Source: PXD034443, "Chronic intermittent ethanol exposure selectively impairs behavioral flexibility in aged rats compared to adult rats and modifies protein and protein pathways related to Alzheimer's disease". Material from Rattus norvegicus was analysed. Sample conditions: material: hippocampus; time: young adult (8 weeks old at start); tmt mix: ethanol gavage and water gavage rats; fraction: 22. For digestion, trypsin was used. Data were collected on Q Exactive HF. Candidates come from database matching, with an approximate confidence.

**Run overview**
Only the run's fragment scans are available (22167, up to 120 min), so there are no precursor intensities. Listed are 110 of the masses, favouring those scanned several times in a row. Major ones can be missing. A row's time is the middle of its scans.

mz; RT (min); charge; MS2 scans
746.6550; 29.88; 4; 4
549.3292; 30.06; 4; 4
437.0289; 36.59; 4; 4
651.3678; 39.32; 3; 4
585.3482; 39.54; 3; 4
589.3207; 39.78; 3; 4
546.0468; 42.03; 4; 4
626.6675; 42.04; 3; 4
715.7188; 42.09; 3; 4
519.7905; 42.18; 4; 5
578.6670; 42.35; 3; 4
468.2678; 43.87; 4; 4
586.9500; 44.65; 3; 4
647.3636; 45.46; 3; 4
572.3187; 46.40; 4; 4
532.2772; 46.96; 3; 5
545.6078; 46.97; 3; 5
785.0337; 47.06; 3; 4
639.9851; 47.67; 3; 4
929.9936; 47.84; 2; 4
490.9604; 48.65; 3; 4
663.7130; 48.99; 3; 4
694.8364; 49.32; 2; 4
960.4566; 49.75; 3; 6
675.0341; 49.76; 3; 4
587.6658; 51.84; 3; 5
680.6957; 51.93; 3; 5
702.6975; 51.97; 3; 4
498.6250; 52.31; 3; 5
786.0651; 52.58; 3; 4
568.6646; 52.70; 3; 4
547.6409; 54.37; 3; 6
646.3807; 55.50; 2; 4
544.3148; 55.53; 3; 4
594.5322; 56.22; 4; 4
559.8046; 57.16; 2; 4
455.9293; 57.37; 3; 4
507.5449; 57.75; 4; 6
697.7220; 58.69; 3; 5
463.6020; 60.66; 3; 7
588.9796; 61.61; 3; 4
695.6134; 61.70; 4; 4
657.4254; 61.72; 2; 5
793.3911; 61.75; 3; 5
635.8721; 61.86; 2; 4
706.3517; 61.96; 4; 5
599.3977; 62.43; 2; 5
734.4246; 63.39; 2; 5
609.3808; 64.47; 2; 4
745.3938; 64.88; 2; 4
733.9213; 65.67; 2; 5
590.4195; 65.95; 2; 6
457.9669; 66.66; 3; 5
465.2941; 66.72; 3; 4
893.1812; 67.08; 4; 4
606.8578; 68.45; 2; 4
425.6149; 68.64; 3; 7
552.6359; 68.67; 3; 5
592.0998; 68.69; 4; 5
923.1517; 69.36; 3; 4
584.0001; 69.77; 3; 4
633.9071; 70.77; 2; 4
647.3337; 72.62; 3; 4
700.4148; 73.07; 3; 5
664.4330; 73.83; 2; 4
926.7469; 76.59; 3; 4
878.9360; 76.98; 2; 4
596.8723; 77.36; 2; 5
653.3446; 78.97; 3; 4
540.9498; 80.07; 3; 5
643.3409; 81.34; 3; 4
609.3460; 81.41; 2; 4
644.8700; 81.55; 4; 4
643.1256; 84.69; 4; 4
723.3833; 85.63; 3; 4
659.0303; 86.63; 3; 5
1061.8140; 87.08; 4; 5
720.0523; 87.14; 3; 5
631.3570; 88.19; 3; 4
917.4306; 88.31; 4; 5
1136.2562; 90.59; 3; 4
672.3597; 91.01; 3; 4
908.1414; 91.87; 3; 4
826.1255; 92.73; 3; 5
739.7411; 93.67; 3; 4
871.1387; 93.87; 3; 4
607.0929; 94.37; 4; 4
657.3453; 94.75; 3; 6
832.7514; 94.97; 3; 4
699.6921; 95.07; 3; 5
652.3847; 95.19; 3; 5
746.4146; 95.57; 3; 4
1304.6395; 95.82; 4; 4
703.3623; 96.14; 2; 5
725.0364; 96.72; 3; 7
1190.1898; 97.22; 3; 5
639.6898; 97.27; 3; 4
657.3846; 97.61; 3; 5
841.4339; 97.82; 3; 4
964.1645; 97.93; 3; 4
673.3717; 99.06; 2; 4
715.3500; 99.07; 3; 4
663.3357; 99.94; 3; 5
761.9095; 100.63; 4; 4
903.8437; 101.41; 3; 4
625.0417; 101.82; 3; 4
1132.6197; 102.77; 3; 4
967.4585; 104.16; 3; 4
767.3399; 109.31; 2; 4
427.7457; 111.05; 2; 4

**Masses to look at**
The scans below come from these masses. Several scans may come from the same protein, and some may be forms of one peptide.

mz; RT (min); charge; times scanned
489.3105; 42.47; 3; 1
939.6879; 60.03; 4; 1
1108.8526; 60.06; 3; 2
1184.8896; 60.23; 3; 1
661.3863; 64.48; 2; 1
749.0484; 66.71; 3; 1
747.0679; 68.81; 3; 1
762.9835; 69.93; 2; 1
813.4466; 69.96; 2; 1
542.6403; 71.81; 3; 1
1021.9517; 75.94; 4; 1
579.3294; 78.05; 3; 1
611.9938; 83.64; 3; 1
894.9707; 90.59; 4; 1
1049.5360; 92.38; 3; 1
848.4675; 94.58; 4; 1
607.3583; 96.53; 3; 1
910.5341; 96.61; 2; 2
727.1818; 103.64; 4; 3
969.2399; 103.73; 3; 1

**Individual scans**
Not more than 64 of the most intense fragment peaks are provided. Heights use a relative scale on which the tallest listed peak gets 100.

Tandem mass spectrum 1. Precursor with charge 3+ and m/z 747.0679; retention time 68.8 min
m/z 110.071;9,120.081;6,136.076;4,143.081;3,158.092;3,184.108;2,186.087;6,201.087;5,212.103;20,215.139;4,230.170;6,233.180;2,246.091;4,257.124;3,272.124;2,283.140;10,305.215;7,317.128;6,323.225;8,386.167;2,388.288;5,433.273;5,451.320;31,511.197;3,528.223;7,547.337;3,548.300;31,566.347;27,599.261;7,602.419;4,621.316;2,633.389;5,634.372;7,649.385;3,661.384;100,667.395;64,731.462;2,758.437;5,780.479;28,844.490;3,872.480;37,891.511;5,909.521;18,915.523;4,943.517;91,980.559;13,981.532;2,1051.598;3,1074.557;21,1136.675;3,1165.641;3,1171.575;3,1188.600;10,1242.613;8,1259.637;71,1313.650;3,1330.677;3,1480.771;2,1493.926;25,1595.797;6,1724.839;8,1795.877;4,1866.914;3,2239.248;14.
Ion assignments:
451.32 → y1
566.35 → y2
667.40 → y3
780.48 → y4
909.52 → y5
980.56 → y6
1051.60 → y7
1165.64 → y8
433.27 → b1
548.30 → b2
661.38 → b3
758.44 → b4
872.48 → b5
943.52 → b6
1074.56 → b7
1188.60 → b8
1259.64 → b9
1330.68 → b10
649.39 → y3-H2O
891.51 → y5-H2O
1171.58 → b8-NH3
1242.61 → b9-NH3
1313.65 → b10-NH3
633.39 → a3
844.49 → a5
915.52 → a6
143.08 → internal AA
158.09 → internal NA-CO
184.11 → internal PN-CO
186.09 → internal NA
201.09 → internal AE
212.10 → internal PN
215.14 → internal IT
246.09 → internal MN
257.12 → internal NAA
272.12 → internal AAE
283.14 → internal PNA
317.13 → internal NAM
386.17 → internal NAAE
528.22 → internal PNAMN
599.26 → internal PNAMNA
305.22 → whole tag
Match: (tmtpro)-QDLPNAMNAAEITDK(tmtpro) - 0.99

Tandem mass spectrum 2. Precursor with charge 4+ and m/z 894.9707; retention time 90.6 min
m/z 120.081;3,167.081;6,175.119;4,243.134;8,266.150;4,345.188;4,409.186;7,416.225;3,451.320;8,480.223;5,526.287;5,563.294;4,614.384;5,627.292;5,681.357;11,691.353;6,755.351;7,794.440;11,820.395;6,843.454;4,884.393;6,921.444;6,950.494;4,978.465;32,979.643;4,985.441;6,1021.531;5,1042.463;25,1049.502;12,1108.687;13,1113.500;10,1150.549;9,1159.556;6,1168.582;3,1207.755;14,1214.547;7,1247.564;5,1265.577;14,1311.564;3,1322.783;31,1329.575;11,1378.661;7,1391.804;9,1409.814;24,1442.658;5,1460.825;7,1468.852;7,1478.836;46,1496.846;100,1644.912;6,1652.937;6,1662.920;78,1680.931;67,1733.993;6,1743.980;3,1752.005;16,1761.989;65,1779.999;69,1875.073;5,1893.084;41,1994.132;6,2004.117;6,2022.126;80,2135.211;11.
Ion assignments:
175.12 → y1
409.19 → y3
480.22 → y4
627.29 → y5
755.35 → y6
884.39 → y7
985.44 → y8
1042.46 → y9
1113.50 → y10
1214.55 → y11
1329.58 → y12
1442.66 → y13
979.64 → b3
1108.69 → b4
1207.76 → b5
1322.78 → b6
1409.81 → b7
1496.85 → b8
1680.93 → b10
1780.00 → b11
1893.08 → b12
2022.13 → b13
2135.21 → b14
345.19 → y3-CH4SO
416.23 → y4-CH4SO
563.29 → y5-CH4SO
691.35 → y6-CH4SO
820.40 → y7-CH4SO
921.44 → y8-CH4SO
978.47 → y9-CH4SO
1049.50 → y10-CH4SO
1150.55 → y11-CH4SO
1265.58 → y12-CH4SO
1311.56 → y12-H2O
1378.66 → y13-CH4SO
1391.80 → b7-H2O
1478.84 → b8-H2O
1662.92 → b10-H2O
1761.99 → b11-H2O
1875.07 → b12-H2O
2004.12 → b13-H2O
1468.85 → a8
1652.94 → a10
1752.01 → a11
1994.13 → a13
243.13 → internal EI
526.29 → internal PSVLE
120.08 → immonium F
Match: (tmtpro)-K(tmtpro)EIEVDSSPSVLEILDTAGTEQFASM(ox)R - 0.99

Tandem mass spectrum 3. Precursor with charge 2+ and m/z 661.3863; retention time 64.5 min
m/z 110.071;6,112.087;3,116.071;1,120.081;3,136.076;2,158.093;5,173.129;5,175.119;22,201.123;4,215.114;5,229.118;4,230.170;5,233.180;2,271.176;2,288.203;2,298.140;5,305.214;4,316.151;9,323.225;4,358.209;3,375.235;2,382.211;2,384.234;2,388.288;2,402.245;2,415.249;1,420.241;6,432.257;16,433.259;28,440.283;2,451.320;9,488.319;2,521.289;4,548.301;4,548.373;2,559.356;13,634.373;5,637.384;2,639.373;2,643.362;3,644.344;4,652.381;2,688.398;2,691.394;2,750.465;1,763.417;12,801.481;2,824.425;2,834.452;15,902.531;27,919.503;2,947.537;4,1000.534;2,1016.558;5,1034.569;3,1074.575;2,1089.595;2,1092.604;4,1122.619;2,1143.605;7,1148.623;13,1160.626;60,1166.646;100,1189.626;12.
Ion assignments:
175.12 → y1
288.20 → y2
375.24 → y3
488.32 → y4
559.36 → y5
688.40 → y6
801.48 → y7
902.53 → y8
420.24 → b1
521.29 → b2
634.37 → b3
763.42 → b4
834.45 → b5
947.54 → b6
1034.57 → b7
158.09 → y1-NH3
271.18 → y2-NH3
358.21 → y3-NH3
1016.56 → b7-H2O
652.38 → precursor-H2O++
112.09 → immonium R-NH3
305.21 → whole tag
Match: (tmtpro)-DTIEALSLR - 0.99

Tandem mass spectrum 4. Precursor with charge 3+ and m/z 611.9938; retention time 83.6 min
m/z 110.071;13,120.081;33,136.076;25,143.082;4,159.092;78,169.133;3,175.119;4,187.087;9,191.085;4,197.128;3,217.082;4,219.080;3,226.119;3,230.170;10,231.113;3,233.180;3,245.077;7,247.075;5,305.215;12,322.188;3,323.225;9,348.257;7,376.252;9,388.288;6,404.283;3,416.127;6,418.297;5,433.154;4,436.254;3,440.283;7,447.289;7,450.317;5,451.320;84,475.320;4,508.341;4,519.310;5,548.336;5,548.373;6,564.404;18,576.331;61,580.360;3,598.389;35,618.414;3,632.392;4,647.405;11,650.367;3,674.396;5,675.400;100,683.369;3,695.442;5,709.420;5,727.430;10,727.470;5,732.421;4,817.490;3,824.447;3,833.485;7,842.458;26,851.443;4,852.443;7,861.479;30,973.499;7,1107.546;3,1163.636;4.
Ion assignments:
451.32 → y1
598.39 → y2
727.43 → y3
842.46 → y4
973.50 → y5
376.25 → b1
447.29 → b2
576.33 → b3
675.40 → b4
861.48 → b5
1107.55 → b7
709.42 → y3-H2O
824.45 → y4-H2O
348.26 → a1
548.34 → a3
647.41 → a4
833.49 → a5
217.08 → internal DE-CO
219.08 → internal MD-CO
245.08 → internal DE
247.08 → internal MD
433.15 → internal WMD
120.08 → immonium F
159.09 → immonium W
305.22 → whole tag
Match: (tmtpro)-AAEVWMDEFK(tmtpro) - 0.99

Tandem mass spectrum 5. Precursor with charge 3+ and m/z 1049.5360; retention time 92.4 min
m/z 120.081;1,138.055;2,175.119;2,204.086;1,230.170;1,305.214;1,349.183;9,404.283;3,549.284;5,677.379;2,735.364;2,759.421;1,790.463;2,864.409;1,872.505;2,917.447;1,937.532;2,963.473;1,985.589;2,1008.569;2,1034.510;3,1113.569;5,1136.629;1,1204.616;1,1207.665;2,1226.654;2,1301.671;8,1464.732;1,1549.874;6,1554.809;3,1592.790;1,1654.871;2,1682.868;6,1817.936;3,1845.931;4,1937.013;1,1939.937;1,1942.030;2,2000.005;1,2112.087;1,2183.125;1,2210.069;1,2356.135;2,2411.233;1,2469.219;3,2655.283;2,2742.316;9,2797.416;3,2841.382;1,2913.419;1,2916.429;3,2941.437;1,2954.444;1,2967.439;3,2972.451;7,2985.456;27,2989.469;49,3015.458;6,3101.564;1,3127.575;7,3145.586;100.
Ion assignments:
175.12 → y1
349.18 → y3
735.36 → y7
864.41 → y8
963.47 → y9
1034.51 → y10
1204.62 → y12
1301.67 → y13
1464.73 → y14
1592.79 → y15
1939.94 → y18
2210.07 → y21
404.28 → b1
677.38 → b4
790.46 → b5
937.53 → b6
1008.57 → b7
1136.63 → b8
1207.67 → b9
1554.81 → b12
1682.87 → b13
1845.93 → b14
2000.01 → b16
1654.87 → a13
1817.94 → a14
120.08 → immonium F
305.21 → whole tag
Match: (tmtpro)-VSGELFAQAPVEQYPGIAVETVADSSR with a sodium ion in place of a proton (+21.982 Da); the site is not settled - 0.90

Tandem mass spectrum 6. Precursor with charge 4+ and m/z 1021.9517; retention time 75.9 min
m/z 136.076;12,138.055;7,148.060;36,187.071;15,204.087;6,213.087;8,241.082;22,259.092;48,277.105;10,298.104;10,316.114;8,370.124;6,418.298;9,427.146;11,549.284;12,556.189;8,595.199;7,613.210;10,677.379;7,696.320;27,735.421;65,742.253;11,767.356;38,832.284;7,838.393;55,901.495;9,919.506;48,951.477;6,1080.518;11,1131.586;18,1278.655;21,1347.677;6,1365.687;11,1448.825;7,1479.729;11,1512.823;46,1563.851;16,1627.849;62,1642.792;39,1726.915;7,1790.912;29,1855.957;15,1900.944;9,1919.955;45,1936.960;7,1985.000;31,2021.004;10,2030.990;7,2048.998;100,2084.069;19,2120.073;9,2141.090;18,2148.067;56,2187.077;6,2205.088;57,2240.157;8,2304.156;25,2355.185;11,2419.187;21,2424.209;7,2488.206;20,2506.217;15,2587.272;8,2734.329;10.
Ion assignments: none made
Match: unknown

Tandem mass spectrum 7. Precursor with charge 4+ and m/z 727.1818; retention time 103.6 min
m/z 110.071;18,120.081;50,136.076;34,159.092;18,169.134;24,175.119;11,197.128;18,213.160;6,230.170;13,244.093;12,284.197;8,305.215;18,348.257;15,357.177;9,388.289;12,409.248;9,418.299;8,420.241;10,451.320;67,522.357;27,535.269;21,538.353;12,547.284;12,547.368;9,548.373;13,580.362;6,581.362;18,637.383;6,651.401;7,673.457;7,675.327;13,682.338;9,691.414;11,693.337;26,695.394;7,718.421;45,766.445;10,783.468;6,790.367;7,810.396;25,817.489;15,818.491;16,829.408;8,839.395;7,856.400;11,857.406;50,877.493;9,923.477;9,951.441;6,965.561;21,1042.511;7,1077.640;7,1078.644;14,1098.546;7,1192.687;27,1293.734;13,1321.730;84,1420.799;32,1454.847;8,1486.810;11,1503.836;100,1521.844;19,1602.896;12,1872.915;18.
Ion assignments:
451.32 → y1
522.36 → y2
651.40 → y3
581.36 → b2
718.42 → b3
817.49 → b4
409.25 → b4++
1077.64 → b6
1192.69 → b18++
1602.90 → b11-NH3
357.18 → internal LNE
110.07 → immonium H
120.08 → immonium F
136.08 → immonium Y
305.22 → whole tag
Match: (tmtpro)-YLHVFLNEVTVLVPVLNEAK(tmtpro) - 0.90

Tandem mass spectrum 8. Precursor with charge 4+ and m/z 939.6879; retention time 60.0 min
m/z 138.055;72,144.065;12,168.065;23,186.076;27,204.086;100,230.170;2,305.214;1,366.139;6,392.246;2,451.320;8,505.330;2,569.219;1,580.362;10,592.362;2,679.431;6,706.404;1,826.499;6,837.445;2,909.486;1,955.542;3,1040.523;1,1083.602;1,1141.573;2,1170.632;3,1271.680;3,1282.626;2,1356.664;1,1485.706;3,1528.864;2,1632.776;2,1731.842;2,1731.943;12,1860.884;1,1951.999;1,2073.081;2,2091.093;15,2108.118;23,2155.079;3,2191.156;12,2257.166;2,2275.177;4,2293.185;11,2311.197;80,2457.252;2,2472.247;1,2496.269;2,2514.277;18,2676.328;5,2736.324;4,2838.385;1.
Ion assignments:
451.32 → y1
580.36 → y2
679.43 → y3
826.50 → y4
955.54 → y5
1083.60 → y6
1170.63 → y7
1271.68 → y8
392.25 → b1
505.33 → b2
592.36 → b3
706.40 → b4
837.45 → b5
1282.63 → b9
138.06 → HexNAc fragment
144.07 → HexNAc fragment
168.07 → HexNAc-2H2O
186.08 → HexNAc-H2O
204.09 → HexNAc
366.14 → HexHexNAc
2108.12 → Y0
2311.20 → Y1
2457.25 → Y1+Fuc
2514.28 → Y2
2676.33 → Y3
2838.39 → Y4
305.21 → whole tag
Match: (tmtpro)-SISN(HexNAc5Hex3Fuc1)MTSQEFVEK(tmtpro) - 0.90

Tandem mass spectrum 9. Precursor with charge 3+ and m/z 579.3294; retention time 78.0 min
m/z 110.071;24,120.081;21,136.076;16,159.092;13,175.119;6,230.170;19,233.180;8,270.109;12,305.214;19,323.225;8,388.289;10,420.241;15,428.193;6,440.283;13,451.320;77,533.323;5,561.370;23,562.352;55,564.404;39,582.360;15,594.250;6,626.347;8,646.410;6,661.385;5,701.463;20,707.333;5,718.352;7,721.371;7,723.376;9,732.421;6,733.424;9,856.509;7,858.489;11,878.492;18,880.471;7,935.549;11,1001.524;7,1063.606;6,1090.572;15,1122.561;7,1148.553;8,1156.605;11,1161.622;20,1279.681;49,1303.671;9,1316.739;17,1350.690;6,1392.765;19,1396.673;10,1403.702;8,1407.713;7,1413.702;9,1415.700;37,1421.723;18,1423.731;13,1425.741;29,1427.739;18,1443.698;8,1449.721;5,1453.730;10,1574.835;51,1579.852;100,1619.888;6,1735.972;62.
Ion assignments:
451.32 → y1
564.40 → y2
878.49 → y4
1090.57 → y6
1316.74 → y8
420.24 → b1
533.32 → b2
646.41 → b3
858.49 → b5
1735.97 → precursor
136.08 → immonium Y
305.21 → whole tag
Match: (tmtpro)-DILPDYELK(tmtpro) and a sodium ion in place of a proton (+21.982 Da), position not fixed by the fragments - 0.90

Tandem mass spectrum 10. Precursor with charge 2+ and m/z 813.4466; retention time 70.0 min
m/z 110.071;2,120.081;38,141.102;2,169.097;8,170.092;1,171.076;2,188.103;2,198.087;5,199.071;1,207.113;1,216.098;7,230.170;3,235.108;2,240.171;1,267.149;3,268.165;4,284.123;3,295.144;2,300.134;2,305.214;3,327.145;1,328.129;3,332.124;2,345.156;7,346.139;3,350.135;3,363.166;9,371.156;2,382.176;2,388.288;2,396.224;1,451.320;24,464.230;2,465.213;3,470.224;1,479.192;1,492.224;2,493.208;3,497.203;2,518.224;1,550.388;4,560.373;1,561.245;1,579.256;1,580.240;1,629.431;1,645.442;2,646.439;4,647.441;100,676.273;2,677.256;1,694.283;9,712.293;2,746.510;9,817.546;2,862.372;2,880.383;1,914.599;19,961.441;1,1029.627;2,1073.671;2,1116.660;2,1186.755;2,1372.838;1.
Ion assignments:
451.32 → y1
550.39 → y2
647.44 → y3
746.51 → y4
817.55 → y5
914.60 → y6
1029.63 → y7
1116.66 → y8
216.10 → b2
363.17 → b3
712.29 → b6
880.38 → b8
629.43 → y3-H2O
198.09 → b2-H2O
199.07 → b2-NH3
345.16 → b3-H2O
346.14 → b3-NH3
492.22 → b4-H2O
493.21 → b4-NH3
579.26 → b5-H2O
580.24 → b5-NH3
694.28 → b6-H2O
862.37 → b8-H2O
961.44 → b9-H2O
188.10 → a2
141.10 → internal PA-CO
169.10 → internal PA
207.11 → internal SF-CO
235.11 → internal SF
267.15 → internal FF-CO
268.17 → internal PAV
284.12 → internal DPA
295.14 → internal FF
332.12 → internal FSD-H2O
350.14 → internal FSD
371.16 → internal SDPA
382.18 → internal SFF
497.20 → internal FFSD
120.08 → immonium F
305.21 → whole tag
Match: QSFFSDPAVPVK(tmtpro) - 0.99

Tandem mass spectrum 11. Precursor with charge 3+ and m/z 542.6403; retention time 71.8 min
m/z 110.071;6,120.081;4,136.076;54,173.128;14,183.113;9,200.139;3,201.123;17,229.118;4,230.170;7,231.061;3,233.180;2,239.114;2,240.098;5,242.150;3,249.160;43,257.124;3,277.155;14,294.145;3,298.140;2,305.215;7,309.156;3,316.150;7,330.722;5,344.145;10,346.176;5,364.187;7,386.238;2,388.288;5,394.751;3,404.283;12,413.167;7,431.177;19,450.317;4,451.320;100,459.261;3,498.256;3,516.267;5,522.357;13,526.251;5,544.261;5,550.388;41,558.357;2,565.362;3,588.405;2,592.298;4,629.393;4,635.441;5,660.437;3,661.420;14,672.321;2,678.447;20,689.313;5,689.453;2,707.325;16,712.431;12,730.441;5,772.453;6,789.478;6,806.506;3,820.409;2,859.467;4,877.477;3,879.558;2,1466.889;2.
Ion assignments:
451.32 → y1
550.39 → y2
678.45 → y3
806.51 → y4
277.16 → b2
364.19 → b3
592.30 → b5
707.33 → b6
820.41 → b7
660.44 → y3-H2O
661.42 → y3-NH3
789.48 → y4-NH3
346.18 → b3-H2O
459.26 → b4-H2O
689.31 → b6-H2O
249.16 → a2
173.13 → internal IS-CO
183.11 → internal IS-H2O
201.12 → internal IS
229.12 → internal LD
231.06 → internal DD
242.15 → internal LQ
257.12 → internal QQ
298.14 → internal SLD-H2O
316.15 → internal SLD
344.15 → internal LDD
431.18 → internal SLDD
136.08 → immonium Y
305.22 → whole tag
Match: YISLDDLQQVK(tmtpro) - 0.99

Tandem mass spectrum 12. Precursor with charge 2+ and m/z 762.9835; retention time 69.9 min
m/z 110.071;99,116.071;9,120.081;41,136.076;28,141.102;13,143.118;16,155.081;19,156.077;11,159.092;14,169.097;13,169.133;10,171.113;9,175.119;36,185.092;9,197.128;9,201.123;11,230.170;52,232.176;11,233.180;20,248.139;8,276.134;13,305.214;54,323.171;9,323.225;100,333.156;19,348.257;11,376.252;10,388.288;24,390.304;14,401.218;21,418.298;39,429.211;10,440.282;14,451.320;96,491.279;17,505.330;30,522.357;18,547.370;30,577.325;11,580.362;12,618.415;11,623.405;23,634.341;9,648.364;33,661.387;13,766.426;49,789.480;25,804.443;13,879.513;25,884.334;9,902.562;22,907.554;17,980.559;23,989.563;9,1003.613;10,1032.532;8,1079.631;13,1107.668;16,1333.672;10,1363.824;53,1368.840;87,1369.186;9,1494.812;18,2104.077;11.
Ion assignments:
451.32 → y1
522.36 → y2
623.41 → y3
907.55 → y6
1107.67 → y8
418.30 → b1
505.33 → b2
618.42 → b3
789.48 → b5
902.56 → b6
1003.61 → b7
390.30 → a1
305.21 → whole tag
Match: (tmtpro)-LSIGNITAK(tmtpro) - 0.99

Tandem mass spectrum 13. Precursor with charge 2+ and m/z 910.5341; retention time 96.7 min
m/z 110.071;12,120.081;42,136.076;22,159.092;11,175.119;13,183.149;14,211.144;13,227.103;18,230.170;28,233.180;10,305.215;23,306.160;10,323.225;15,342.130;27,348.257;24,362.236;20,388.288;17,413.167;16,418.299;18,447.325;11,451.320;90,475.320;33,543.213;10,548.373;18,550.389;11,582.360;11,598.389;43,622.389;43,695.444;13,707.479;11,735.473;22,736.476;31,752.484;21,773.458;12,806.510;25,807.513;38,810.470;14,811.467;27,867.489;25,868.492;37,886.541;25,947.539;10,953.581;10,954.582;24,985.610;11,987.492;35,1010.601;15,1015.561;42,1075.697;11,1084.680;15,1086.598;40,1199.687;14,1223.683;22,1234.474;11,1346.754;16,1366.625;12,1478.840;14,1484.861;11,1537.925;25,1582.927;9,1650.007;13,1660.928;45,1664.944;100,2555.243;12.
Ion assignments:
451.32 → y1
598.39 → y2
810.47 → y4
867.49 → y5
362.24 → b1
475.32 → b2
622.39 → b3
735.47 → b4
806.51 → b5
953.58 → b6
1010.60 → b7
447.33 → a2
707.48 → a4
120.08 → immonium F
305.22 → whole tag
Match: (tmtpro)-GIFLAFGPDFK(tmtpro) - 0.99

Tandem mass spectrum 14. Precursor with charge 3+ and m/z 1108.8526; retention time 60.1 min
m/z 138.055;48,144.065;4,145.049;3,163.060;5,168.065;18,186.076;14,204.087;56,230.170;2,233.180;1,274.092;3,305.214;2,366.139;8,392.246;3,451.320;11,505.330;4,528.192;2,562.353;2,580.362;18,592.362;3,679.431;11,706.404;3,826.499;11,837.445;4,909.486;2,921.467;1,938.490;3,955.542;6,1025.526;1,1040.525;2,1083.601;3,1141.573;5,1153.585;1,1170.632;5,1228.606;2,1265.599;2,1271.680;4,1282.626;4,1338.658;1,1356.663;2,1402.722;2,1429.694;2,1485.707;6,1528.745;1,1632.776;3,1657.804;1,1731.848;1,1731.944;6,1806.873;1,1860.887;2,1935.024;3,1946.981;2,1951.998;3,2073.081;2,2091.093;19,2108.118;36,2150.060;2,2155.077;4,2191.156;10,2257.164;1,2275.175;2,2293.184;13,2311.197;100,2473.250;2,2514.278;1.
Ion assignments:
451.32 → y1
580.36 → y2
679.43 → y3
826.50 → y4
955.54 → y5
1083.60 → y6
1170.63 → y7
1271.68 → y8
1402.72 → y9
392.25 → b1
505.33 → b2
592.36 → b3
706.40 → b4
837.45 → b5
938.49 → b6
1025.53 → b7
1153.59 → b8
1282.63 → b9
1429.69 → b10
1657.80 → b12
562.35 → y2-H2O
921.47 → b6-NH3
1265.60 → b9-NH3
138.06 → HexNAc fragment
144.07 → HexNAc fragment
168.07 → HexNAc-2H2O
186.08 → HexNAc-H2O
204.09 → HexNAc
366.14 → HexHexNAc
528.19 → Hex2HexNAc
1338.66 → Y3++
2108.12 → Y0
2311.20 → Y1
2514.28 → Y2
305.21 → whole tag
Match: (tmtpro)-SISN(HexNAc2Hex5)MTSQEFVEK(tmtpro) - 0.90

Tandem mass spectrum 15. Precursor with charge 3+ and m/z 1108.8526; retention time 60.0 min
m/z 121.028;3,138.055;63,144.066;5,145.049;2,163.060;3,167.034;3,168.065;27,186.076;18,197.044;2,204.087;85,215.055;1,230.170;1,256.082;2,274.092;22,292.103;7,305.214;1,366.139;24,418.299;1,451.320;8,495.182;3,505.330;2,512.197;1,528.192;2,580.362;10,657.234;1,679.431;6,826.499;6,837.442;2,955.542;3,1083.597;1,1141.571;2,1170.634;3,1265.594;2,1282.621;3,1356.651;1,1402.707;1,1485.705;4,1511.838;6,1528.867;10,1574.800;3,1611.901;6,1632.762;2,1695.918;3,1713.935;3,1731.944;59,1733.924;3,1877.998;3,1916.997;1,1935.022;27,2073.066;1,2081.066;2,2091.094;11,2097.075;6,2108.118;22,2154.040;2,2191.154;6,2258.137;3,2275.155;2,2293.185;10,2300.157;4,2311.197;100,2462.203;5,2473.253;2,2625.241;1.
Ion assignments:
451.32 → y1
580.36 → y2
679.43 → y3
826.50 → y4
955.54 → y5
1083.60 → y6
1170.63 → y7
505.33 → b2
837.44 → b5
1282.62 → b9
1265.59 → b9-NH3
138.06 → HexNAc fragment
144.07 → HexNAc fragment
168.07 → HexNAc-2H2O
186.08 → HexNAc-H2O
204.09 → HexNAc
366.14 → HexHexNAc
528.19 → Hex2HexNAc
2108.12 → Y0
2311.20 → Y1
305.21 → whole tag
Match: (tmtpro)-SISNMTSQEFVEK(tmtpro) with an N-glycan of about 1216 Da, composition not settled - 0.90

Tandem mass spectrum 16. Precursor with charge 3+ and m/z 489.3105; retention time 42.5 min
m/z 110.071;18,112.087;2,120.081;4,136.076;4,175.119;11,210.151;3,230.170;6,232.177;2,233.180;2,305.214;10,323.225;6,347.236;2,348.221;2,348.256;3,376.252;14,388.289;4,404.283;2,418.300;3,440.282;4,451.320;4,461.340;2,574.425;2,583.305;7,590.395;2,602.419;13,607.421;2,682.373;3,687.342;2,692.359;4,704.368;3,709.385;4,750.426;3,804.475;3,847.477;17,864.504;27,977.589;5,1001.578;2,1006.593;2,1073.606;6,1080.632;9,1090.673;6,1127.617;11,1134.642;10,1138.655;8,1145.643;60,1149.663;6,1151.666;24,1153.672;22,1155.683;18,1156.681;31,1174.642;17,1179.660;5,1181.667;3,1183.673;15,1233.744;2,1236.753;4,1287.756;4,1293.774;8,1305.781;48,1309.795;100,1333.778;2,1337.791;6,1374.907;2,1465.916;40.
Ion assignments:
175.12 → y1
607.42 → y2
864.50 → y4
977.59 → y5
1090.67 → y6
376.25 → b1
602.42 → b3
590.40 → y2-NH3
750.43 → y3-NH3
847.48 → y4-NH3
348.26 → a1
461.34 → a2
574.43 → a3
1465.92 → precursor
112.09 → immonium R-NH3
305.21 → whole tag
Match: (tmtpro)-ALIPC(cam)K(tmtpro)R - 0.99

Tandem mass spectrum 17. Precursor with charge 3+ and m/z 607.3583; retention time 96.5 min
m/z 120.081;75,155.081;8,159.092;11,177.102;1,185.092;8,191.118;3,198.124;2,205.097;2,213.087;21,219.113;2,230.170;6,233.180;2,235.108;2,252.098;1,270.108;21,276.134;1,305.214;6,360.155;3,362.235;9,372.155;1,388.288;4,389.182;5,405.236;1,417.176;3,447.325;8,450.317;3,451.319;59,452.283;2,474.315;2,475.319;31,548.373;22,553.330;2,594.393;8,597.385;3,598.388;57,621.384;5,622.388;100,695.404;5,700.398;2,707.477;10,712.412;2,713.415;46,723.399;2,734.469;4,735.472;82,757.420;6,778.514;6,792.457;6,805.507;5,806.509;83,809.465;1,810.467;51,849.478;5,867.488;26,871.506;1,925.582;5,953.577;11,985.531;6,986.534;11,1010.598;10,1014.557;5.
The same neutral mass as scan 13, in a different charge state and at about the same time. Recurring here: that scan's b4, b5, b6, b7, y1, y2, y4 and y5.
Ion assignments:
451.32 → y1
598.39 → y2
713.42 → y3
810.47 → y4
867.49 → y5
1014.56 → y6
362.24 → b1
475.32 → b2
622.39 → b3
735.47 → b4
806.51 → b5
953.58 → b6
1010.60 → b7
695.40 → y3-H2O
792.46 → y4-H2O
849.48 → y5-H2O
447.33 → a2
594.39 → a3
707.48 → a4
778.51 → a5
925.58 → a6
155.08 → internal GP
177.10 → internal FG-CO
185.09 → internal PD-CO
191.12 → internal AF-CO
205.10 → internal FG
213.09 → internal PD
219.11 → internal AF
270.11 → internal GPD
276.13 → internal AFG
360.16 → internal PDF
417.18 → internal FGPD
120.08 → immonium F
305.21 → whole tag
Match: (tmtpro)-GIFLAFGPDFK(tmtpro) - 0.99

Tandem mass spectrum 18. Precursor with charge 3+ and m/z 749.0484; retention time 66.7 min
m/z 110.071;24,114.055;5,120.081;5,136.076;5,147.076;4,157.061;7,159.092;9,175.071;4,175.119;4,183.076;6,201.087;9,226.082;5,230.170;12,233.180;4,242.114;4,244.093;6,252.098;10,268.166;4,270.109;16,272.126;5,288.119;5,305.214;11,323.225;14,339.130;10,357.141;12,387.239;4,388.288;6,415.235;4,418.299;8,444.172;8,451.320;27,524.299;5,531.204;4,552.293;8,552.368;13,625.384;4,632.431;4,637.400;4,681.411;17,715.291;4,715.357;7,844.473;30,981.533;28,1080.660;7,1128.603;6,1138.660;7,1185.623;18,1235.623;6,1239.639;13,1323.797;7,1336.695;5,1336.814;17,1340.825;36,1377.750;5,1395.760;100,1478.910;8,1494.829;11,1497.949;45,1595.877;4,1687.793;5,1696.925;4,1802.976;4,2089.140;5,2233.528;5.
Ion assignments:
451.32 → y1
552.37 → y2
681.41 → y3
844.47 → y4
981.53 → y5
1128.60 → y6
1185.62 → y7
1395.76 → y9
1494.83 → y10
1595.88 → y11
1696.93 → y12
114.06 → b1
201.09 → b2
288.12 → b3
1377.75 → y9-H2O
183.08 → b2-H2O
270.11 → b3-H2O
357.14 → b4-H2O
444.17 → b5-H2O
531.20 → b6-H2O
147.08 → internal SS-CO
157.06 → internal SS-H2O
175.07 → internal SS
268.17 → internal PLG
415.24 → internal PLGF
552.29 → internal PLGFH
715.36 → internal PLGFHY
110.07 → immonium H
120.08 → immonium F
136.08 → immonium Y
305.21 → whole tag
Match: (ac)-ASSSSSTTVPLGFHYETK(tmtpro) - 0.99

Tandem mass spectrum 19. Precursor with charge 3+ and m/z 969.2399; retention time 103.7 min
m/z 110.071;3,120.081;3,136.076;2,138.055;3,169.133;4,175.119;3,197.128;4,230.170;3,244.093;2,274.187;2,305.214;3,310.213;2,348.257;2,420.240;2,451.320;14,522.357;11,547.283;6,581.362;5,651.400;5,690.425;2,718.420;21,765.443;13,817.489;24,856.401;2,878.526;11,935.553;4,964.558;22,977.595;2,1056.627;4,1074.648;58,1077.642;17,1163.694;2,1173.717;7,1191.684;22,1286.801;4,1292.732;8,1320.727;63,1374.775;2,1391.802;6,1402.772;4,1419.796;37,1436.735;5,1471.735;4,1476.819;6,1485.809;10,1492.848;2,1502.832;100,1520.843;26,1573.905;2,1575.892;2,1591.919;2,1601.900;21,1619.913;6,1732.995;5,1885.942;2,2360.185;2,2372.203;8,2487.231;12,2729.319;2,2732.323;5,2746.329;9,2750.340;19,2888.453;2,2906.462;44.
Same neutral mass as scan 7, at another charge and at about the same time. Shared peaks include that scan's b2, b3, b4, b6, y1, y2 and y3.
Ion assignments:
451.32 → y1
522.36 → y2
651.40 → y3
765.44 → y4
878.53 → y5
977.60 → y6
1074.65 → y7
1173.72 → y8
1286.80 → y9
581.36 → b2
718.42 → b3
817.49 → b4
964.56 → b5
1077.64 → b6
1191.68 → b7
1320.73 → b8
1419.80 → b9
1520.84 → b10
1619.91 → b11
1733.00 → b12
1056.63 → y7-H2O
1402.77 → b9-NH3
1502.83 → b10-H2O
1601.90 → b11-H2O
690.43 → a3
1163.69 → a7
1292.73 → a8
1391.80 → a9
1492.85 → a10
1591.92 → a11
169.13 → internal VP-CO
197.13 → internal VP
244.09 → internal NE
310.21 → internal LVP
110.07 → immonium H
120.08 → immonium F
136.08 → immonium Y
305.21 → whole tag
Match: (tmtpro)-YLHVFLNEVTVLVPVLNEAK(tmtpro) - 0.99

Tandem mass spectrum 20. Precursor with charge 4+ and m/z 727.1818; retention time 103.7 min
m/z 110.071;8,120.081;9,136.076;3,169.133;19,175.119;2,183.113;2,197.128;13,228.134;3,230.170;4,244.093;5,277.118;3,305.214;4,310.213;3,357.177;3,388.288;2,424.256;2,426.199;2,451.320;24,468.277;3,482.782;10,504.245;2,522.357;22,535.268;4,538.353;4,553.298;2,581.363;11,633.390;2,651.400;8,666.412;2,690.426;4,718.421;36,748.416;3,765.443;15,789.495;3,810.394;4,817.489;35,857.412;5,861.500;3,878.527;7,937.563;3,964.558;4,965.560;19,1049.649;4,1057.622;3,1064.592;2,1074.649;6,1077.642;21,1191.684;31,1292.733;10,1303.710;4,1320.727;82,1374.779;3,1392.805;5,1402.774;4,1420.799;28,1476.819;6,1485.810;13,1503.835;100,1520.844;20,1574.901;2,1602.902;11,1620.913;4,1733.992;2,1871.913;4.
Same precursor as scan 7 and at about the same time. Recurring here: that scan's b2, b3, b4, b6, y1, y2 and y3.
Ion assignments:
451.32 → y1
522.36 → y2
651.40 → y3
765.44 → y4
878.53 → y5
1074.65 → y7
468.28 → b1
581.36 → b2
718.42 → b3
817.49 → b4
964.56 → b5
482.78 → b5++
1077.64 → b6
1191.68 → b7
1320.73 → b8
1520.84 → b10
633.39 → y3-H2O
748.42 → y4-NH3
861.50 → y5-NH3
1057.62 → y7-NH3
1303.71 → b8-NH3
1402.77 → b9-NH3
690.43 → a3
789.50 → a4
1049.65 → a6
1292.73 → a8
169.13 → internal VP-CO
197.13 → internal VP
228.13 → internal LN
244.09 → internal NE
310.21 → internal LVP
357.18 → internal LNE
424.26 → internal PVLN
504.25 → internal FLNE
553.30 → internal PVLNE
110.07 → immonium H
120.08 → immonium F
136.08 → immonium Y
305.21 → whole tag
Match: (tmtpro)-YLHVFLNEVTVLVPVLNEAK(tmtpro) - 0.99

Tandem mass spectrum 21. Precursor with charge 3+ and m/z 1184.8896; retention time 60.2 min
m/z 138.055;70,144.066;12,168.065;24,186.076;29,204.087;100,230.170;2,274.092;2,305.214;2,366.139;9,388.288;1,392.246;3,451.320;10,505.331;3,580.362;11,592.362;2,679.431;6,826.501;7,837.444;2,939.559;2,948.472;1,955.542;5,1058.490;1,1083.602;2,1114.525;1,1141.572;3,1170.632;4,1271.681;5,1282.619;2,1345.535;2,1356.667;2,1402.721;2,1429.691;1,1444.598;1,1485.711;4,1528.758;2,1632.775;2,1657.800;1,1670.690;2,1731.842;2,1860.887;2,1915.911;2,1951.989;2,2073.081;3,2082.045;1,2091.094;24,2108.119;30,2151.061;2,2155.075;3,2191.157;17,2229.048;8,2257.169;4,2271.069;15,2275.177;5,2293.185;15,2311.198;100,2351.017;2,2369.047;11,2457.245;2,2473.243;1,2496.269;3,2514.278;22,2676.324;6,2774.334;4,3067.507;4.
Ion assignments:
451.32 → y1
580.36 → y2
679.43 → y3
826.50 → y4
955.54 → y5
1083.60 → y6
1170.63 → y7
1271.68 → y8
1402.72 → y9
392.25 → b1
505.33 → b2
592.36 → b3
837.44 → b5
1282.62 → b9
1429.69 → b10
1528.76 → b11
1657.80 → b12
138.06 → HexNAc fragment
144.07 → HexNAc fragment
168.07 → HexNAc-2H2O
186.08 → HexNAc-H2O
204.09 → HexNAc
366.14 → HexHexNAc
2108.12 → Y0
2311.20 → Y1
2457.25 → Y1+Fuc
2514.28 → Y2
2676.32 → Y3
305.21 → whole tag
Match: (tmtpro)-SISN(HexNAc4Hex3Fuc1)MTSQEFVEK(tmtpro) - 0.90

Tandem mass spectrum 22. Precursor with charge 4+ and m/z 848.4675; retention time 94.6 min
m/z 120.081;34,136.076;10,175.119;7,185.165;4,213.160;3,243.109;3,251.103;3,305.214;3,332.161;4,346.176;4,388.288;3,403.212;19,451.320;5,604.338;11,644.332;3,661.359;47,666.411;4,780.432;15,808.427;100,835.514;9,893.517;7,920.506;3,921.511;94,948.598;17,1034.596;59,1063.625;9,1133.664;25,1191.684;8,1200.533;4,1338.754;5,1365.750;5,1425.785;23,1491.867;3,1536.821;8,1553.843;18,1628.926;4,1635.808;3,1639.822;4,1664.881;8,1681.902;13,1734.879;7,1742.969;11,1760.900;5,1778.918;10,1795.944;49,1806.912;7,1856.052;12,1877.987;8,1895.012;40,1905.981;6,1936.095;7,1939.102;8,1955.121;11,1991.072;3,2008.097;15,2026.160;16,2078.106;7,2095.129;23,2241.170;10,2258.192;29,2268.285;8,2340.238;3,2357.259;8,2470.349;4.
Ion assignments:
175.12 → y1
403.21 → y3
835.51 → y4
948.60 → y5
1063.63 → y6
1191.68 → y7
1338.75 → y8
1425.79 → y9
1553.84 → y10
1681.90 → y11
1795.94 → y12
1895.01 → y13
2008.10 → y14
2095.13 → y15
2258.19 → y16
2357.26 → y17
2470.35 → y18
1365.75 → y20++
604.34 → b3
661.36 → b4
808.43 → b5
921.51 → b6
1034.60 → b7
1133.66 → b8
1536.82 → y10-NH3
1664.88 → y11-NH3
1778.92 → y12-NH3
1877.99 → y13-NH3
1991.07 → y14-NH3
2078.11 → y15-NH3
2241.17 → y16-NH3
2340.24 → y17-NH3
644.33 → b4-NH3
780.43 → a5
893.52 → a6
185.17 → internal LV-CO
213.16 → internal LV
243.11 → internal NQ
251.10 → internal YS
120.08 → immonium F
136.08 → immonium Y
305.21 → whole tag
Match: (tmtpro)-NGQGFILVYSLVNQQSFQDIK(tmtpro)PMR - 0.99

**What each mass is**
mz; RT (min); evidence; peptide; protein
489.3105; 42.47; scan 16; (tmtpro)-ALIPC(cam)K(tmtpro)R; Epdr1
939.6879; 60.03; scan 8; (tmtpro)-SISN(HexNAc5Hex3Fuc1)MTSQEFVEK(tmtpro); Gabbr1
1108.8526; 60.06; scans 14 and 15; (tmtpro)-SISN(HexNAc2Hex5)MTSQEFVEK(tmtpro); Gabbr1
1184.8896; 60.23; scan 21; (tmtpro)-SISN(HexNAc4Hex3Fuc1)MTSQEFVEK(tmtpro); Gabbr1
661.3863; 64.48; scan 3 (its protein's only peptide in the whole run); (tmtpro)-DTIEALSLR; Thnsl2 (rests on one peptide)
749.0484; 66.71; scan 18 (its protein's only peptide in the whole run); (ac)-ASSSSSTTVPLGFHYETK(tmtpro); Bcl2l13 (rests on one peptide)
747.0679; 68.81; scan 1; (tmtpro)-QDLPNAMNAAEITDK(tmtpro); Arf1 (or a close relative)
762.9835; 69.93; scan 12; (tmtpro)-LSIGNITAK(tmtpro); Necap1
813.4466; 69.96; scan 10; QSFFSDPAVPVK(tmtpro); Gabbr1
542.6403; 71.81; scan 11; YISLDDLQQVK(tmtpro); Enpp6
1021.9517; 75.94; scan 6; unknown; -
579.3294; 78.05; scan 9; (tmtpro)-DILPDYELK(tmtpro), carrying a sodium ion in place of a proton (+21.982 Da) at an undetermined site; Gabbr1
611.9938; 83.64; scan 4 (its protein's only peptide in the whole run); (tmtpro)-AAEVWMDEFK(tmtpro); Galnt2 (rests on one peptide)
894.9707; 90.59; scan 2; (tmtpro)-K(tmtpro)EIEVDSSPSVLEILDTAGTEQFASM(ox)R; Rap2c
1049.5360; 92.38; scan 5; (tmtpro)-VSGELFAQAPVEQYPGIAVETVADSSR plus a sodium ion in place of a proton (+21.982 Da), site not determined; Necap1
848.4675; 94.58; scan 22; (tmtpro)-NGQGFILVYSLVNQQSFQDIK(tmtpro)PMR; Rap2c
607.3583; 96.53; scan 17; (tmtpro)-GIFLAFGPDFK(tmtpro); Enpp6
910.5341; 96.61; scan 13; (tmtpro)-GIFLAFGPDFK(tmtpro); Enpp6
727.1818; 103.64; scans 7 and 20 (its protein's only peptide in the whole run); (tmtpro)-YLHVFLNEVTVLVPVLNEAK(tmtpro); Tecpr1 (rests on one peptide)
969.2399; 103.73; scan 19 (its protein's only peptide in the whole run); (tmtpro)-YLHVFLNEVTVLVPVLNEAK(tmtpro); Tecpr1 (rests on one peptide)

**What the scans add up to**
- Scans 2 and 22: 2 peptides of Ras-related protein Rap-2 (Rap2c, A6JMT3). These scans cover residues 42-68 and 74-97 of its 183 residues.
- Scans 5 and 12: 2 peptides of Adaptin ear-binding coat-associated protein 1 (Necap1, P69682). These scans cover residues 64-90 and 161-169 of its 277 residues.
- Scans 8, 9, 10, 14, 15 and 21: 3 peptides of Gamma-aminobutyric acid type B receptor subunit 1 (Gabbr1, Q9Z0U4). These scans cover residues 203-211, 340-351 and 436-448 of its 960 residues.
- Scans 11, 13 and 17: 2 peptides of Glycerophosphocholine cholinephosphodiesterase ENPP6 (Enpp6, B0BND0). These scans cover residues 258-268 and 365-375 of its 440 residues.